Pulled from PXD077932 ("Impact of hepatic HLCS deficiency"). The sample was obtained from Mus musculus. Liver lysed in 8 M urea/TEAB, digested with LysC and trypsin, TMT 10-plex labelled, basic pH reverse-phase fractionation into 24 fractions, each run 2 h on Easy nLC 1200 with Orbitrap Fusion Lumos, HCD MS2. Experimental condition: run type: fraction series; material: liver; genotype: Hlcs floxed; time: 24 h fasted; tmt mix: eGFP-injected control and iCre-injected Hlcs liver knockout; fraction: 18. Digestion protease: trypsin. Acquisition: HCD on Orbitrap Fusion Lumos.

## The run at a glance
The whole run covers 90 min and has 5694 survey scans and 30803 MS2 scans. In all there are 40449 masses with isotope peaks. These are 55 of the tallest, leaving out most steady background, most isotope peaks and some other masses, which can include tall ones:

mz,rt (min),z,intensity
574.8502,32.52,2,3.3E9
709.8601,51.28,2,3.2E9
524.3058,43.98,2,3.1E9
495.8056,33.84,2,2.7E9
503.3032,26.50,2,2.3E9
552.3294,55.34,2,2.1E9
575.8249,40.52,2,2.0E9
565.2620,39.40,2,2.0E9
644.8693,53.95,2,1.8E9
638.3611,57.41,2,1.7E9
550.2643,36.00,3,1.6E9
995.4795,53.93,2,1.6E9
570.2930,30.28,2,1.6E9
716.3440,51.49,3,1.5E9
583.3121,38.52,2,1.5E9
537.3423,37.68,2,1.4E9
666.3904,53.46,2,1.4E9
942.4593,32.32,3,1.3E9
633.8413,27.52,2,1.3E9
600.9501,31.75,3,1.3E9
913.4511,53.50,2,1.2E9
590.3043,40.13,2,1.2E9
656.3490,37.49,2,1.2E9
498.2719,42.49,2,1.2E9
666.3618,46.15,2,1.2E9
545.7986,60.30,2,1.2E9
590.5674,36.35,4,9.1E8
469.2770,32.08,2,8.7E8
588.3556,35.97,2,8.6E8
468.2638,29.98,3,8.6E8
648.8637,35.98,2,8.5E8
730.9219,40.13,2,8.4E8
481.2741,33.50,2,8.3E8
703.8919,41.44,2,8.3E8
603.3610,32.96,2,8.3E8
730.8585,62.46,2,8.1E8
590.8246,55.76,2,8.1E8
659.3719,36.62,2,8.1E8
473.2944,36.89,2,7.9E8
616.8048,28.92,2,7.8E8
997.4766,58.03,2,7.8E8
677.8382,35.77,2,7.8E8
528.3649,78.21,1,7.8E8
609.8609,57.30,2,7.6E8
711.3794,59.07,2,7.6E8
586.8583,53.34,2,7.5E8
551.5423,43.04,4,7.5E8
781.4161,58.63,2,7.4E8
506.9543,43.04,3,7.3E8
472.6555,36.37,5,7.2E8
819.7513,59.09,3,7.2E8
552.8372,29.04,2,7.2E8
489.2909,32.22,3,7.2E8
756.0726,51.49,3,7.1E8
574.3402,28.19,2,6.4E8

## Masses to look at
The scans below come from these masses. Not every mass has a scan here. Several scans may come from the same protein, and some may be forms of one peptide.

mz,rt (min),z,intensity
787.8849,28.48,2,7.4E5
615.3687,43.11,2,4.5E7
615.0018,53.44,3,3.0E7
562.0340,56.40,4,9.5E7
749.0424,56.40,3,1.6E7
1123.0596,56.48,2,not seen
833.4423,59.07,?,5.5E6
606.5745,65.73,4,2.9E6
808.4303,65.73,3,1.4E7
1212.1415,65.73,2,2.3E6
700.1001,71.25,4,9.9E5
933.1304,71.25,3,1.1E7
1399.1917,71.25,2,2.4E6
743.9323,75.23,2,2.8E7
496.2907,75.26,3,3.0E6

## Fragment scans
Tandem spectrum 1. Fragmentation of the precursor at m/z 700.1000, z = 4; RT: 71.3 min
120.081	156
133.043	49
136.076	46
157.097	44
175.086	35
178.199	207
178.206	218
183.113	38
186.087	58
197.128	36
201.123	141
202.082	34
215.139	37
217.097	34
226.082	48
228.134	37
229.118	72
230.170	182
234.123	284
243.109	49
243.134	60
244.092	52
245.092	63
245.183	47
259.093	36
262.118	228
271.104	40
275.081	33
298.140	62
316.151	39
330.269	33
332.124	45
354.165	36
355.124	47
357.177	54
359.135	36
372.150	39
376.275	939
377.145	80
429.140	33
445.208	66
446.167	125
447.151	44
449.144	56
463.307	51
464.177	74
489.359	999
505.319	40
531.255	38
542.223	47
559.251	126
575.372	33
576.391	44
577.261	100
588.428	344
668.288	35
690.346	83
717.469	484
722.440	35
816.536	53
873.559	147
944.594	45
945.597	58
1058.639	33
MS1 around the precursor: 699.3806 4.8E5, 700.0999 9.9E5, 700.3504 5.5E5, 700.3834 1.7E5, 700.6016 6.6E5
Identified fragments: 376.275 -> y1 | 489.359 -> y2 | 245.183 -> y2(2+) | 588.428 -> y3 | 717.469 -> y4 | 816.536 -> y5 | 873.559 -> y6 | 944.594 -> y7 | 1058.639 -> y8 | 262.118 -> b2 | 377.145 -> b3 | 464.177 -> b4 | 577.261 -> b5 | 690.346 -> b6 | 245.092 -> b2-17 | 359.135 -> b3-18 | 446.167 -> b4-18 | 447.151 -> b4-17 | 559.251 -> b5-18 | 234.123 -> a2 | 157.097 -> internal GV | 183.113 -> internal SL-18 | 186.087 -> internal NA | 201.123 -> internal SL | 202.082 -> internal SN | 215.139 -> internal EL-28 | 226.082 -> internal EN-18 | 228.134 -> internal AGV | 229.118 -> internal VE | 243.109 -> internal NAG | 243.134 -> internal EL | 244.092 -> internal EN | 259.093 -> internal EE | 275.081 -> internal NC[+57.0215] | 298.140 -> internal DSL-18 | 316.151 -> internal DSL | 357.177 -> internal LEN | 372.150 -> internal ENAG | 449.144 -> internal SSNC[+57.0215] | 120.081 -> imm(F) | 133.043 -> imm(C(cam)) | 230.170 -> whole tag
Match: NFDSLISSNC[+57.0215]TEELENAGVEVLK[+229.1629]
Chance of being right: 99%
Other possibilities: none close
Protein: Glutathione reductase, mitochondrial (Gsr, P47791)

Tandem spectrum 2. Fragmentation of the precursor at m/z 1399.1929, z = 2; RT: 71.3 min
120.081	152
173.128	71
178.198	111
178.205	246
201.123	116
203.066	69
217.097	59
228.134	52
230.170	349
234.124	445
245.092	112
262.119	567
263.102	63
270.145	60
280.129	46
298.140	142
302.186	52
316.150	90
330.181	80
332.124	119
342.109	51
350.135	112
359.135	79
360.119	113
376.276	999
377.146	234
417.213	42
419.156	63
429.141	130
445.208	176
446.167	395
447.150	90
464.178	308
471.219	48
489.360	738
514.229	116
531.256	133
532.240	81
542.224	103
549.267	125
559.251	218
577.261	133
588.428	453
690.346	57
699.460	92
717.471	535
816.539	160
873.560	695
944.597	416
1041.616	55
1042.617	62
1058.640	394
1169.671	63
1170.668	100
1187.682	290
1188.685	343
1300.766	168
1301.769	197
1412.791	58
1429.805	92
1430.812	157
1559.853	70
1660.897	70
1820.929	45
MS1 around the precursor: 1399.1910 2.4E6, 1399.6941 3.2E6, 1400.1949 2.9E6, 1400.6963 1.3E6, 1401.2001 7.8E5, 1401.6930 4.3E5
The same neutral mass as scan 1, in a different charge state and at about the same time. Shared peaks include scan 1's y1, y2, y3, y4, y5, y6, y7 and y8.
Identified fragments: 376.276 -> y1 | 489.360 -> y2 | 588.428 -> y3 | 717.471 -> y4 | 816.539 -> y5 | 873.560 -> y6 | 944.597 -> y7 | 1058.640 -> y8 | 1187.682 -> y9 | 1300.766 -> y10 | 1429.805 -> y11 | 262.119 -> b2 | 377.146 -> b3 | 464.178 -> b4 | 577.261 -> b5 | 690.346 -> b6 | 699.460 -> y4-18 | 1041.616 -> y8-17 | 1169.671 -> y9-18 | 1412.791 -> y11-17 | 245.092 -> b2-17 | 359.135 -> b3-18 | 360.119 -> b3-17 | 446.167 -> b4-18 | 447.150 -> b4-17 | 559.251 -> b5-18 | 234.124 -> a2 | 549.267 -> a5 | 173.128 -> internal SL-28 | 201.123 -> internal SL | 203.066 -> internal DS | 228.134 -> internal AGV | 263.102 -> internal FD | 298.140 -> internal DSL-18 | 316.150 -> internal DSL | 332.124 -> internal FDS-18 | 350.135 -> internal FDS | 120.081 -> imm(F) | 230.170 -> whole tag | 1042.617 -> y8-17 iso1 | 1188.685 -> y9 iso1 | 1301.769 -> y10 iso1 | 1430.812 -> y11 iso1
Match: NFDSLISSNC[+57.0215]TEELENAGVEVLK[+229.1629]
Chance of being right: 99%
Other possibilities: none close
Protein: Glutathione reductase, mitochondrial (Gsr, P47791)

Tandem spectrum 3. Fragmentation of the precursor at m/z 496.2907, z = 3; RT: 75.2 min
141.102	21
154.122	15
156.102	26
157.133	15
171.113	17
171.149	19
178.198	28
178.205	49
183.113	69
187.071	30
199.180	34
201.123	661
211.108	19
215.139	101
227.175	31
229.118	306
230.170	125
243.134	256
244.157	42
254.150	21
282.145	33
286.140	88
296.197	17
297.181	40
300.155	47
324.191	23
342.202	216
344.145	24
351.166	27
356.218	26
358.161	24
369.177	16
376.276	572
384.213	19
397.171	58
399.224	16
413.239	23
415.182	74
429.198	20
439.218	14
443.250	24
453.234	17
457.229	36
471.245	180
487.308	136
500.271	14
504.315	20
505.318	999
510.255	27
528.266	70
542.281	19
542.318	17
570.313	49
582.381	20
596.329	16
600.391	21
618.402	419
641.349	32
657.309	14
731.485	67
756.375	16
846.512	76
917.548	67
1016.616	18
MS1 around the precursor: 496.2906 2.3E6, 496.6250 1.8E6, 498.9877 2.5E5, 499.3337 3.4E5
Identified fragments: 376.276 -> y1 | 505.318 -> y2 | 618.402 -> y3 | 731.485 -> y4 | 846.512 -> y5 | 917.548 -> y6 | 1016.616 -> y7 | 229.118 -> b2 | 342.202 -> b3 | 471.245 -> b4 | 570.313 -> b5 | 641.349 -> b6 | 756.375 -> b7 | 487.308 -> y2-18 | 244.157 -> y2-18(2+) | 600.391 -> y3-18 | 211.108 -> b2-18 | 324.191 -> b3-18 | 453.234 -> b4-18 | 201.123 -> a2 | 443.250 -> a4 | 542.318 -> a5 | 171.113 -> internal VA | 187.071 -> internal AD | 199.180 -> internal LL-28 | 215.139 -> internal LE-28 | 227.175 -> internal LL | 243.134 -> internal LE | 282.145 -> internal EVA-18 | 286.140 -> internal VAD | 300.155 -> internal EVA | 356.218 -> internal LLE | 399.224 -> internal VADI | 413.239 -> internal LEVA | 415.182 -> internal EVAD | 230.170 -> whole tag
Match: DLLEVADILEK[+229.1629]
Chance of being right: 99%
Other possibilities: none close
Protein: GrpE protein homolog 1, mitochondrial (Grpel1, Q99LP6)

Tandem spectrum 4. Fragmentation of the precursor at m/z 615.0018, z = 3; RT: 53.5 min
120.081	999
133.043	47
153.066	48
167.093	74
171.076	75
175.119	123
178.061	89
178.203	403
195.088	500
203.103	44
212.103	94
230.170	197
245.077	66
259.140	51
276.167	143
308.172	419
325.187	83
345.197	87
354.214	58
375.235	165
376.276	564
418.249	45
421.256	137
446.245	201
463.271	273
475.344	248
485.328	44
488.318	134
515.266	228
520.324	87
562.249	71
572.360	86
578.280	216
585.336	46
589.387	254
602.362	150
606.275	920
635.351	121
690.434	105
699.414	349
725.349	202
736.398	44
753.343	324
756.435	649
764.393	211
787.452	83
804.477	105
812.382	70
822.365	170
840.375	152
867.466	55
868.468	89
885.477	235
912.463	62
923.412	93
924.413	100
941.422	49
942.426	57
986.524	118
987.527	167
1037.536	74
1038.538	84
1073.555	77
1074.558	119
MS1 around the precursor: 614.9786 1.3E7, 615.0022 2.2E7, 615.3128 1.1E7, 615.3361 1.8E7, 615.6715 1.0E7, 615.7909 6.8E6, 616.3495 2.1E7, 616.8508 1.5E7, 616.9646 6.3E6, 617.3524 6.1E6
Identified fragments: 376.276 -> y1 | 475.344 -> y2 | 589.387 -> y3 | 690.434 -> y4 | 804.477 -> y5 | 195.088 -> b2 | 308.172 -> b3 | 421.256 -> b4 | 520.324 -> b5 | 635.351 -> b6 | 764.393 -> b7 | 572.360 -> y3-17 | 787.452 -> y5-17 | 167.093 -> a2 | 736.398 -> a7 | 120.081 -> imm(F) | 230.170 -> whole tag
Match: GHILVDEFQNTNVK[+229.1629]
Chance of being right: 99%
Other possibilities: none close
Protein: Glutathione reductase, mitochondrial (Gsr, P47791)

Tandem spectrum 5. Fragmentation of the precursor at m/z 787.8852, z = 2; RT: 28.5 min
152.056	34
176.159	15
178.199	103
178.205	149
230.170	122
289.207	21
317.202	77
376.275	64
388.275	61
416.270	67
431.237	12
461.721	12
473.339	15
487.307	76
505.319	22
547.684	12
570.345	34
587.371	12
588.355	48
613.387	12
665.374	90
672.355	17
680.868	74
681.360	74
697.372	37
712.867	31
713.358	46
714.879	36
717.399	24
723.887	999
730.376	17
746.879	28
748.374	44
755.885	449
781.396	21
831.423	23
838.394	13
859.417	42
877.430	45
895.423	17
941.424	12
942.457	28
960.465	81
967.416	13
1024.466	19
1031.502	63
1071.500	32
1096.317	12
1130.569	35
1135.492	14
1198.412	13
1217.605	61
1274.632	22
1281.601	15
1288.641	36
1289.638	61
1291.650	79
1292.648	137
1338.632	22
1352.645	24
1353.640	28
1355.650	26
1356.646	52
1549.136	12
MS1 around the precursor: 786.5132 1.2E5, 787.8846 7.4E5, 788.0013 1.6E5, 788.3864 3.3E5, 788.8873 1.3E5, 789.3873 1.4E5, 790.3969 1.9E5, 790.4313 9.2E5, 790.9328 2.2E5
Identified fragments: 376.275 -> y1 | 505.319 -> y2 | 781.396 -> y4 | 941.424 -> y5 | 317.202 -> b1 | 416.270 -> b2 | 487.307 -> b3 | 588.355 -> y3-64 | 717.399 -> y4-64 | 877.430 -> y5-64 | 1024.466 -> y6-64 | 570.345 -> b4-64 | 730.376 -> b5-64 | 859.417 -> b6-64 | 1135.492 -> b8-64 | 289.207 -> a1 | 388.275 -> a2 | 755.885 -> precursor-64(2+) | 230.170 -> whole tag
Match: [+229.1629]-SVAM[+15.9949]C[+57.0215]EM[+15.9949]EK[+229.1629]
Chance of being right: 90%
Other possibilities: none close
Protein: Rho-associated protein kinase 1 (Rock1, P70335)

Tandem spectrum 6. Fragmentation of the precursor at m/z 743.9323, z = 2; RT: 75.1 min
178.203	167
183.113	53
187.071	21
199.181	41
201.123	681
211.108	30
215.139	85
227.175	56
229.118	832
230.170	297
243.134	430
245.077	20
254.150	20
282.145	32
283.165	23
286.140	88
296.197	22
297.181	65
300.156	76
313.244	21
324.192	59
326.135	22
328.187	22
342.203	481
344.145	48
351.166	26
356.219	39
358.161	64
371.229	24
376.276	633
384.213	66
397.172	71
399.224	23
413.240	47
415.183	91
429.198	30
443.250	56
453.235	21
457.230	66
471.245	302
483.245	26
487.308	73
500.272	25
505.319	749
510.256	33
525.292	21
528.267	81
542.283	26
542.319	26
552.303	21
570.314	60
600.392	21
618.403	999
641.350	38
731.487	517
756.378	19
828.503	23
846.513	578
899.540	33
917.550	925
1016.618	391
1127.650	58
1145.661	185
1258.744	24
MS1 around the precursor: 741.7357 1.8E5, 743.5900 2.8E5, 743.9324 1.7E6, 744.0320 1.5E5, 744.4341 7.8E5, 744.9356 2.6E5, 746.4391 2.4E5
The same neutral mass as scan 3, in a different charge state and at about the same time. The peaks in common include that scan's b7, y1, y2, y3, y4, y5, y6 and y7.
Identified fragments: 376.276 -> y1 | 505.319 -> y2 | 618.403 -> y3 | 731.487 -> y4 | 846.513 -> y5 | 917.550 -> y6 | 1016.618 -> y7 | 1145.661 -> y8 | 1258.744 -> y9 | 229.118 -> b2 | 342.203 -> b3 | 471.245 -> b4 | 570.314 -> b5 | 641.350 -> b6 | 756.378 -> b7 | 487.308 -> y2-18 | 600.392 -> y3-18 | 828.503 -> y5-18 | 899.540 -> y6-18 | 1127.650 -> y8-18 | 211.108 -> b2-18 | 324.192 -> b3-18 | 453.235 -> b4-18 | 552.303 -> b5-18 | 201.123 -> a2 | 443.250 -> a4 | 542.319 -> a5 | 187.071 -> internal AD | 199.181 -> internal LL-28 | 215.139 -> internal LE-28 | 227.175 -> internal LL | 243.134 -> internal LE | 282.145 -> internal EVA-18 | 286.140 -> internal VAD | 300.156 -> internal EVA | 356.219 -> internal LLE | 399.224 -> internal VADI | 413.240 -> internal LEVA | 415.183 -> internal EVAD | 230.170 -> whole tag
Match: DLLEVADILEK[+229.1629]
Chance of being right: 99%
Other possibilities: none close
Protein: GrpE protein homolog 1, mitochondrial (Grpel1, Q99LP6)

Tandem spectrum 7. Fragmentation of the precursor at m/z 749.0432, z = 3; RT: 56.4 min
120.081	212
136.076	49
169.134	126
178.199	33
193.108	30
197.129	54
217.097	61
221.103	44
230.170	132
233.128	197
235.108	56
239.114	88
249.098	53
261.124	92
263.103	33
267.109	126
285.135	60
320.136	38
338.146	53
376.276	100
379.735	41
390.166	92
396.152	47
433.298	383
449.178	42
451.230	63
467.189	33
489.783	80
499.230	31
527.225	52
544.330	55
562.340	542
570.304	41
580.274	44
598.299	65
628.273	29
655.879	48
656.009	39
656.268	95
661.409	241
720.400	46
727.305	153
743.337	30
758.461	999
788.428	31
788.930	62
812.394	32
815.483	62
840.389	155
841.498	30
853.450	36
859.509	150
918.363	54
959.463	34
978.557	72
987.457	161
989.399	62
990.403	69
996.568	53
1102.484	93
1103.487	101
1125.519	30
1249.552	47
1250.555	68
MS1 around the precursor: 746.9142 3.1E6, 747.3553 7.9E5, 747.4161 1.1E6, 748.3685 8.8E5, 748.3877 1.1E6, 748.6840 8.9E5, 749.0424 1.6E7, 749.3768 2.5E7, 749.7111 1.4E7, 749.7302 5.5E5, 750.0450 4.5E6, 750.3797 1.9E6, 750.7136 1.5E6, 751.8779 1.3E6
Identified fragments: 376.276 -> y1 | 433.298 -> y2 | 562.340 -> y3 | 661.409 -> y4 | 758.461 -> y5 | 379.735 -> y5(2+) | 859.509 -> y6 | 996.568 -> y7 | 263.103 -> b2 | 918.363 -> b7 | 989.399 -> b8 | 1102.484 -> b9 | 1249.552 -> b10 | 544.330 -> y3-18 | 841.498 -> y6-18 | 978.557 -> y7-18 | 489.783 -> y7-18(2+) | 788.428 -> y12-18(2+) | 235.108 -> a2 | 169.134 -> internal PV-28 | 197.129 -> internal PV | 221.103 -> internal HT-18 | 233.128 -> internal PY-28 | 239.114 -> internal HT | 249.098 -> internal EH-18 | 261.124 -> internal PY | 267.109 -> internal EH | 285.135 -> internal FH | 320.136 -> internal HEA-18 | 338.146 -> internal HEA | 390.166 -> internal PYE | 396.152 -> internal EHE | 451.230 -> internal HEAL | 467.189 -> internal EHEA | 527.225 -> internal PYEH | 656.268 -> internal PYEHE | 727.305 -> internal PYEHEA | 120.081 -> imm(F) | 136.076 -> imm(Y) | 230.170 -> whole tag | 990.403 -> b8 iso1 | 1103.487 -> b9 iso1 | 1250.555 -> b10 iso1
Match: FDPYEHEALFHTPVEGK[+229.1629]
Chance of being right: 99%
Other possibilities: none close
Protein: GrpE protein homolog 1, mitochondrial (Grpel1, Q99LP6)

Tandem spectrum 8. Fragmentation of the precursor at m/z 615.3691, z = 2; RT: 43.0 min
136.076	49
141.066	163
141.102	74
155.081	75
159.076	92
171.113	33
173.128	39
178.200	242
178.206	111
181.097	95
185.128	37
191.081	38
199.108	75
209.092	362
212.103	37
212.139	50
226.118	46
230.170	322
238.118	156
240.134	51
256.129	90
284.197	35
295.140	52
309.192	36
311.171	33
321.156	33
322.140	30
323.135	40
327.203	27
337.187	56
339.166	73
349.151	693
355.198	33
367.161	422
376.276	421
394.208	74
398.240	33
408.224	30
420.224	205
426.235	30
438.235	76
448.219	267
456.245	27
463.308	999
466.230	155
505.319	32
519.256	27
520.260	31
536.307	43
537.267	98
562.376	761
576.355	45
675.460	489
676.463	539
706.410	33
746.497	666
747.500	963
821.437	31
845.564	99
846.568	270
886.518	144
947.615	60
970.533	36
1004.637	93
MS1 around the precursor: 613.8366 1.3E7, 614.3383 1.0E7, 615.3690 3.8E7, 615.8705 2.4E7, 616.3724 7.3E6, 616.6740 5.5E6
Identified fragments: 376.276 -> y1 | 463.308 -> y2 | 562.376 -> y3 | 675.460 -> y4 | 746.497 -> y5 | 845.564 -> y6 | 209.092 -> b2-18 | 367.161 -> b4-18 | 466.230 -> b5-18 | 537.267 -> b6-18 | 199.108 -> a2 | 256.129 -> a3 | 141.066 -> internal GT-18 | 155.081 -> internal PG | 159.076 -> internal GT | 171.113 -> internal VA | 185.128 -> internal AL | 284.197 -> internal VAL | 355.198 -> internal PGTV | 426.235 -> internal PGTVA | 230.170 -> whole tag
Match: EPGTVALVSK[+229.1629]
Chance of being right: 99%
Other possibilities: none close
Protein: GrpE protein homolog 1, mitochondrial (Grpel1, Q99LP6)

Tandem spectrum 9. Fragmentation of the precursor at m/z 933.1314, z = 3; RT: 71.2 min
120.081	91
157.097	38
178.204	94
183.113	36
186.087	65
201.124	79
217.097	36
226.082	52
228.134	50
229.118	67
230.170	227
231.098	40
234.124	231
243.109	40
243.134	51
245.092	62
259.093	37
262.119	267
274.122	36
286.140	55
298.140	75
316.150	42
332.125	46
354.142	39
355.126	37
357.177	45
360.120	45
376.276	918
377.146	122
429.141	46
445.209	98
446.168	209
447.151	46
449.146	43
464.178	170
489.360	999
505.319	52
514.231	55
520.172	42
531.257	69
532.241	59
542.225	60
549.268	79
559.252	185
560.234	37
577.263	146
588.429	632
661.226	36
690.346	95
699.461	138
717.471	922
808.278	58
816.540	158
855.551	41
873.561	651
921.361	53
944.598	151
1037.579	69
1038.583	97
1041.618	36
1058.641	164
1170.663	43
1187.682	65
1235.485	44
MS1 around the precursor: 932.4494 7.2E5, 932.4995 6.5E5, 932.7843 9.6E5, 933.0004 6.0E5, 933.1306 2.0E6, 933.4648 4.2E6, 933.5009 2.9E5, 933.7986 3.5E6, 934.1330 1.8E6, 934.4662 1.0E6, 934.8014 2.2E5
Same neutral mass as scan 2, at another charge and at about the same time. Shared peaks include that scan's y2, y3, y4, y5, y6, y7, y8 and y9.
Identified fragments: 376.276 -> y1 | 489.360 -> y2 | 588.429 -> y3 | 717.471 -> y4 | 816.540 -> y5 | 873.561 -> y6 | 944.598 -> y7 | 1058.641 -> y8 | 1187.682 -> y9 | 262.119 -> b2 | 377.146 -> b3 | 464.178 -> b4 | 577.263 -> b5 | 690.346 -> b6 | 699.461 -> y4-18 | 855.551 -> y6-18 | 1041.618 -> y8-17 | 1170.663 -> y9-17 | 245.092 -> b2-17 | 360.120 -> b3-17 | 446.168 -> b4-18 | 447.151 -> b4-17 | 559.252 -> b5-18 | 560.234 -> b5-17 | 234.124 -> a2 | 549.268 -> a5 | 157.097 -> internal GV | 183.113 -> internal SL-18 | 186.087 -> internal NA | 201.124 -> internal SL | 228.134 -> internal AGV | 229.118 -> internal VE | 231.098 -> internal TE | 243.109 -> internal NAG | 243.134 -> internal EL | 259.093 -> internal EE | 286.140 -> internal GVE | 298.140 -> internal DSL-18 | 316.150 -> internal DSL | 357.177 -> internal LEN | 449.146 -> internal SSNC[+57.0215] | 520.172 -> internal C[+57.0215]TEE | 120.081 -> imm(F) | 230.170 -> whole tag
Match: NFDSLISSNC[+57.0215]TEELENAGVEVLK[+229.1629]
Chance of being right: 99%
Other possibilities: none close
Protein: Glutathione reductase, mitochondrial (Gsr, P47791)

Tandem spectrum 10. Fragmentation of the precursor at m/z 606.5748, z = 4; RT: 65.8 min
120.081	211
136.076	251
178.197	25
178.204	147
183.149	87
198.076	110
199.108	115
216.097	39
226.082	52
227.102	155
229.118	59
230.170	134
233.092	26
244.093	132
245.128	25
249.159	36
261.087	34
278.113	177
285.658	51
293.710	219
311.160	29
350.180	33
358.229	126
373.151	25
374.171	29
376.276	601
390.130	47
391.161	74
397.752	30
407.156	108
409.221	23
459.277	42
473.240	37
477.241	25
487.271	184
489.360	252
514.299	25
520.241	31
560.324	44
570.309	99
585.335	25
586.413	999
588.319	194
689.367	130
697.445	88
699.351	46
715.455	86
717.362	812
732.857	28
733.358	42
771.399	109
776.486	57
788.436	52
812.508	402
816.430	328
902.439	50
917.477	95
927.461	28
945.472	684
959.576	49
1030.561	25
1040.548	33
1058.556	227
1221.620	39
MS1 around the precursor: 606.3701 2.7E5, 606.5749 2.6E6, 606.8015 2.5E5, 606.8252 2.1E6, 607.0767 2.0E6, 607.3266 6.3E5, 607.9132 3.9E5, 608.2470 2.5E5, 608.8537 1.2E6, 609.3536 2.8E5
Identified fragments: 376.276 -> y1 | 489.360 -> y2 | 586.413 -> y3 | 293.710 -> y3(2+) | 715.455 -> y4 | 812.508 -> y5 | 959.576 -> y6 | 358.229 -> b1 | 487.271 -> b2 | 588.319 -> b3 | 717.362 -> b4 | 816.430 -> b5 | 945.472 -> b6 | 1058.556 -> b7 | 1221.620 -> b8 | 697.445 -> y4-18 | 397.752 -> y5-18(2+) | 570.309 -> b3-18 | 699.351 -> b4-18 | 927.461 -> b6-18 | 1040.548 -> b7-18 | 459.277 -> a2 | 560.324 -> a3 | 689.367 -> a4 | 788.436 -> a5 | 917.477 -> a6 | 1030.561 -> a7 | 199.108 -> internal PE-28 | 216.097 -> internal NE-28 | 226.082 -> internal NE-18 | 227.102 -> internal PE | 229.118 -> internal EV | 244.093 -> internal NE | 245.128 -> internal FP | 278.113 -> internal YN | 373.151 -> internal NEF-18 | 374.171 -> internal EFP | 391.161 -> internal NEF | 407.156 -> internal YNE | 520.241 -> internal ELYN | 120.081 -> imm(F) | 136.076 -> imm(Y) | 230.170 -> whole tag
Match: [+229.1629]-QETEVELYNEFPEPIK[+229.1629]
Chance of being right: 99%
Other possibilities: none close
Protein: Ras-related protein Rab-7a (Rab7a, P51150)

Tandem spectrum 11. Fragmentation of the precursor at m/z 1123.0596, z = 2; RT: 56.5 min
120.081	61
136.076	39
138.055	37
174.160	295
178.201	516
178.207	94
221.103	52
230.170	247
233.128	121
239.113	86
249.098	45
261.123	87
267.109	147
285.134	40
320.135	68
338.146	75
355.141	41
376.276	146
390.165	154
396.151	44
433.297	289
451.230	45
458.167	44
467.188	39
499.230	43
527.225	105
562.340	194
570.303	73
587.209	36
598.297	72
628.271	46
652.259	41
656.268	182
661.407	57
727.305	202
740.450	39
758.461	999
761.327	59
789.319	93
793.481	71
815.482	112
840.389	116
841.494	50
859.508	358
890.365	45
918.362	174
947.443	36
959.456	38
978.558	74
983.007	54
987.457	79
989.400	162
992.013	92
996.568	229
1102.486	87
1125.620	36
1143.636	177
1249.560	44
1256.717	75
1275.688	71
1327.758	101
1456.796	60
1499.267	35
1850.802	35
Same neutral mass as scan 7, at another charge and at about the same time. Recurring here: that scan's b10, y1, y2, y3, y4, y5, y6 and y7.
Identified fragments: 376.276 -> y1 | 433.297 -> y2 | 562.340 -> y3 | 661.407 -> y4 | 758.461 -> y5 | 859.508 -> y6 | 996.568 -> y7 | 1143.636 -> y8 | 1256.717 -> y9 | 1327.758 -> y10 | 1456.796 -> y11 | 992.013 -> y15(2+) | 652.259 -> b5 | 789.319 -> b6 | 918.362 -> b7 | 989.400 -> b8 | 1102.486 -> b9 | 1249.560 -> b10 | 740.450 -> y5-18 | 841.494 -> y6-18 | 978.558 -> y7-18 | 1125.620 -> y8-18 | 983.007 -> y15-18(2+) | 761.327 -> a6 | 890.365 -> a7 | 221.103 -> internal HT-18 | 233.128 -> internal PY-28 | 239.113 -> internal HT | 249.098 -> internal EH-18 | 261.123 -> internal PY | 267.109 -> internal EH | 285.134 -> internal FH | 320.135 -> internal HEA-18 | 338.146 -> internal HEA | 390.165 -> internal PYE | 396.151 -> internal EHE | 451.230 -> internal HEAL | 467.188 -> internal EHEA | 527.225 -> internal PYEH | 656.268 -> internal PYEHE | 727.305 -> internal PYEHEA | 120.081 -> imm(F) | 136.076 -> imm(Y) | 230.170 -> whole tag
Match: FDPYEHEALFHTPVEGK[+229.1629]
Chance of being right: 99%
Other possibilities: none close
Protein: GrpE protein homolog 1, mitochondrial (Grpel1, Q99LP6)

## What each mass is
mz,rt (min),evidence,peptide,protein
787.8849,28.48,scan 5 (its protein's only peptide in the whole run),[+229.1629]-SVAM[+15.9949]C[+57.0215]EM[+15.9949]EK[+229.1629],Rock1 (rests on one peptide)
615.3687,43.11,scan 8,EPGTVALVSK[+229.1629],Grpel1
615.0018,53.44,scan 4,GHILVDEFQNTNVK[+229.1629],Gsr
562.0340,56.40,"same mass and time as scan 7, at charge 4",FDPYEHEALFHTPVEGK[+229.1629],Grpel1
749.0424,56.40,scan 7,FDPYEHEALFHTPVEGK[+229.1629],Grpel1
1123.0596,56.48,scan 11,FDPYEHEALFHTPVEGK[+229.1629],Grpel1
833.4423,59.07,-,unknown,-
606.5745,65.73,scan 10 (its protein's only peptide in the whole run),[+229.1629]-QETEVELYNEFPEPIK[+229.1629],Rab7a (rests on one peptide)
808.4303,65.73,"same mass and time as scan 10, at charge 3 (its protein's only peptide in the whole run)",[+229.1629]-QETEVELYNEFPEPIK[+229.1629],Rab7a (rests on one peptide)
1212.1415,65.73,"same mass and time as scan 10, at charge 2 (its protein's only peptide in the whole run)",[+229.1629]-QETEVELYNEFPEPIK[+229.1629],Rab7a (rests on one peptide)
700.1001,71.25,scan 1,NFDSLISSNC[+57.0215]TEELENAGVEVLK[+229.1629],Gsr
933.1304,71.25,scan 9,NFDSLISSNC[+57.0215]TEELENAGVEVLK[+229.1629],Gsr
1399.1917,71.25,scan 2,NFDSLISSNC[+57.0215]TEELENAGVEVLK[+229.1629],Gsr
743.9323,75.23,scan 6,DLLEVADILEK[+229.1629],Grpel1
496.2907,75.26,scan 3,DLLEVADILEK[+229.1629],Grpel1

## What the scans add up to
- Scans 1, 2, 4 and 9: 2 peptides of Glutathione reductase, mitochondrial (Gsr, P47791). These scans cover residues 247-269 and 333-346 of its 500 residues.
- Scans 3, 6, 7, 8 and 11: 3 peptides of GrpE protein homolog 1, mitochondrial (Grpel1, Q99LP6). These scans cover residues 110-120 and 170-196 of its 217 residues.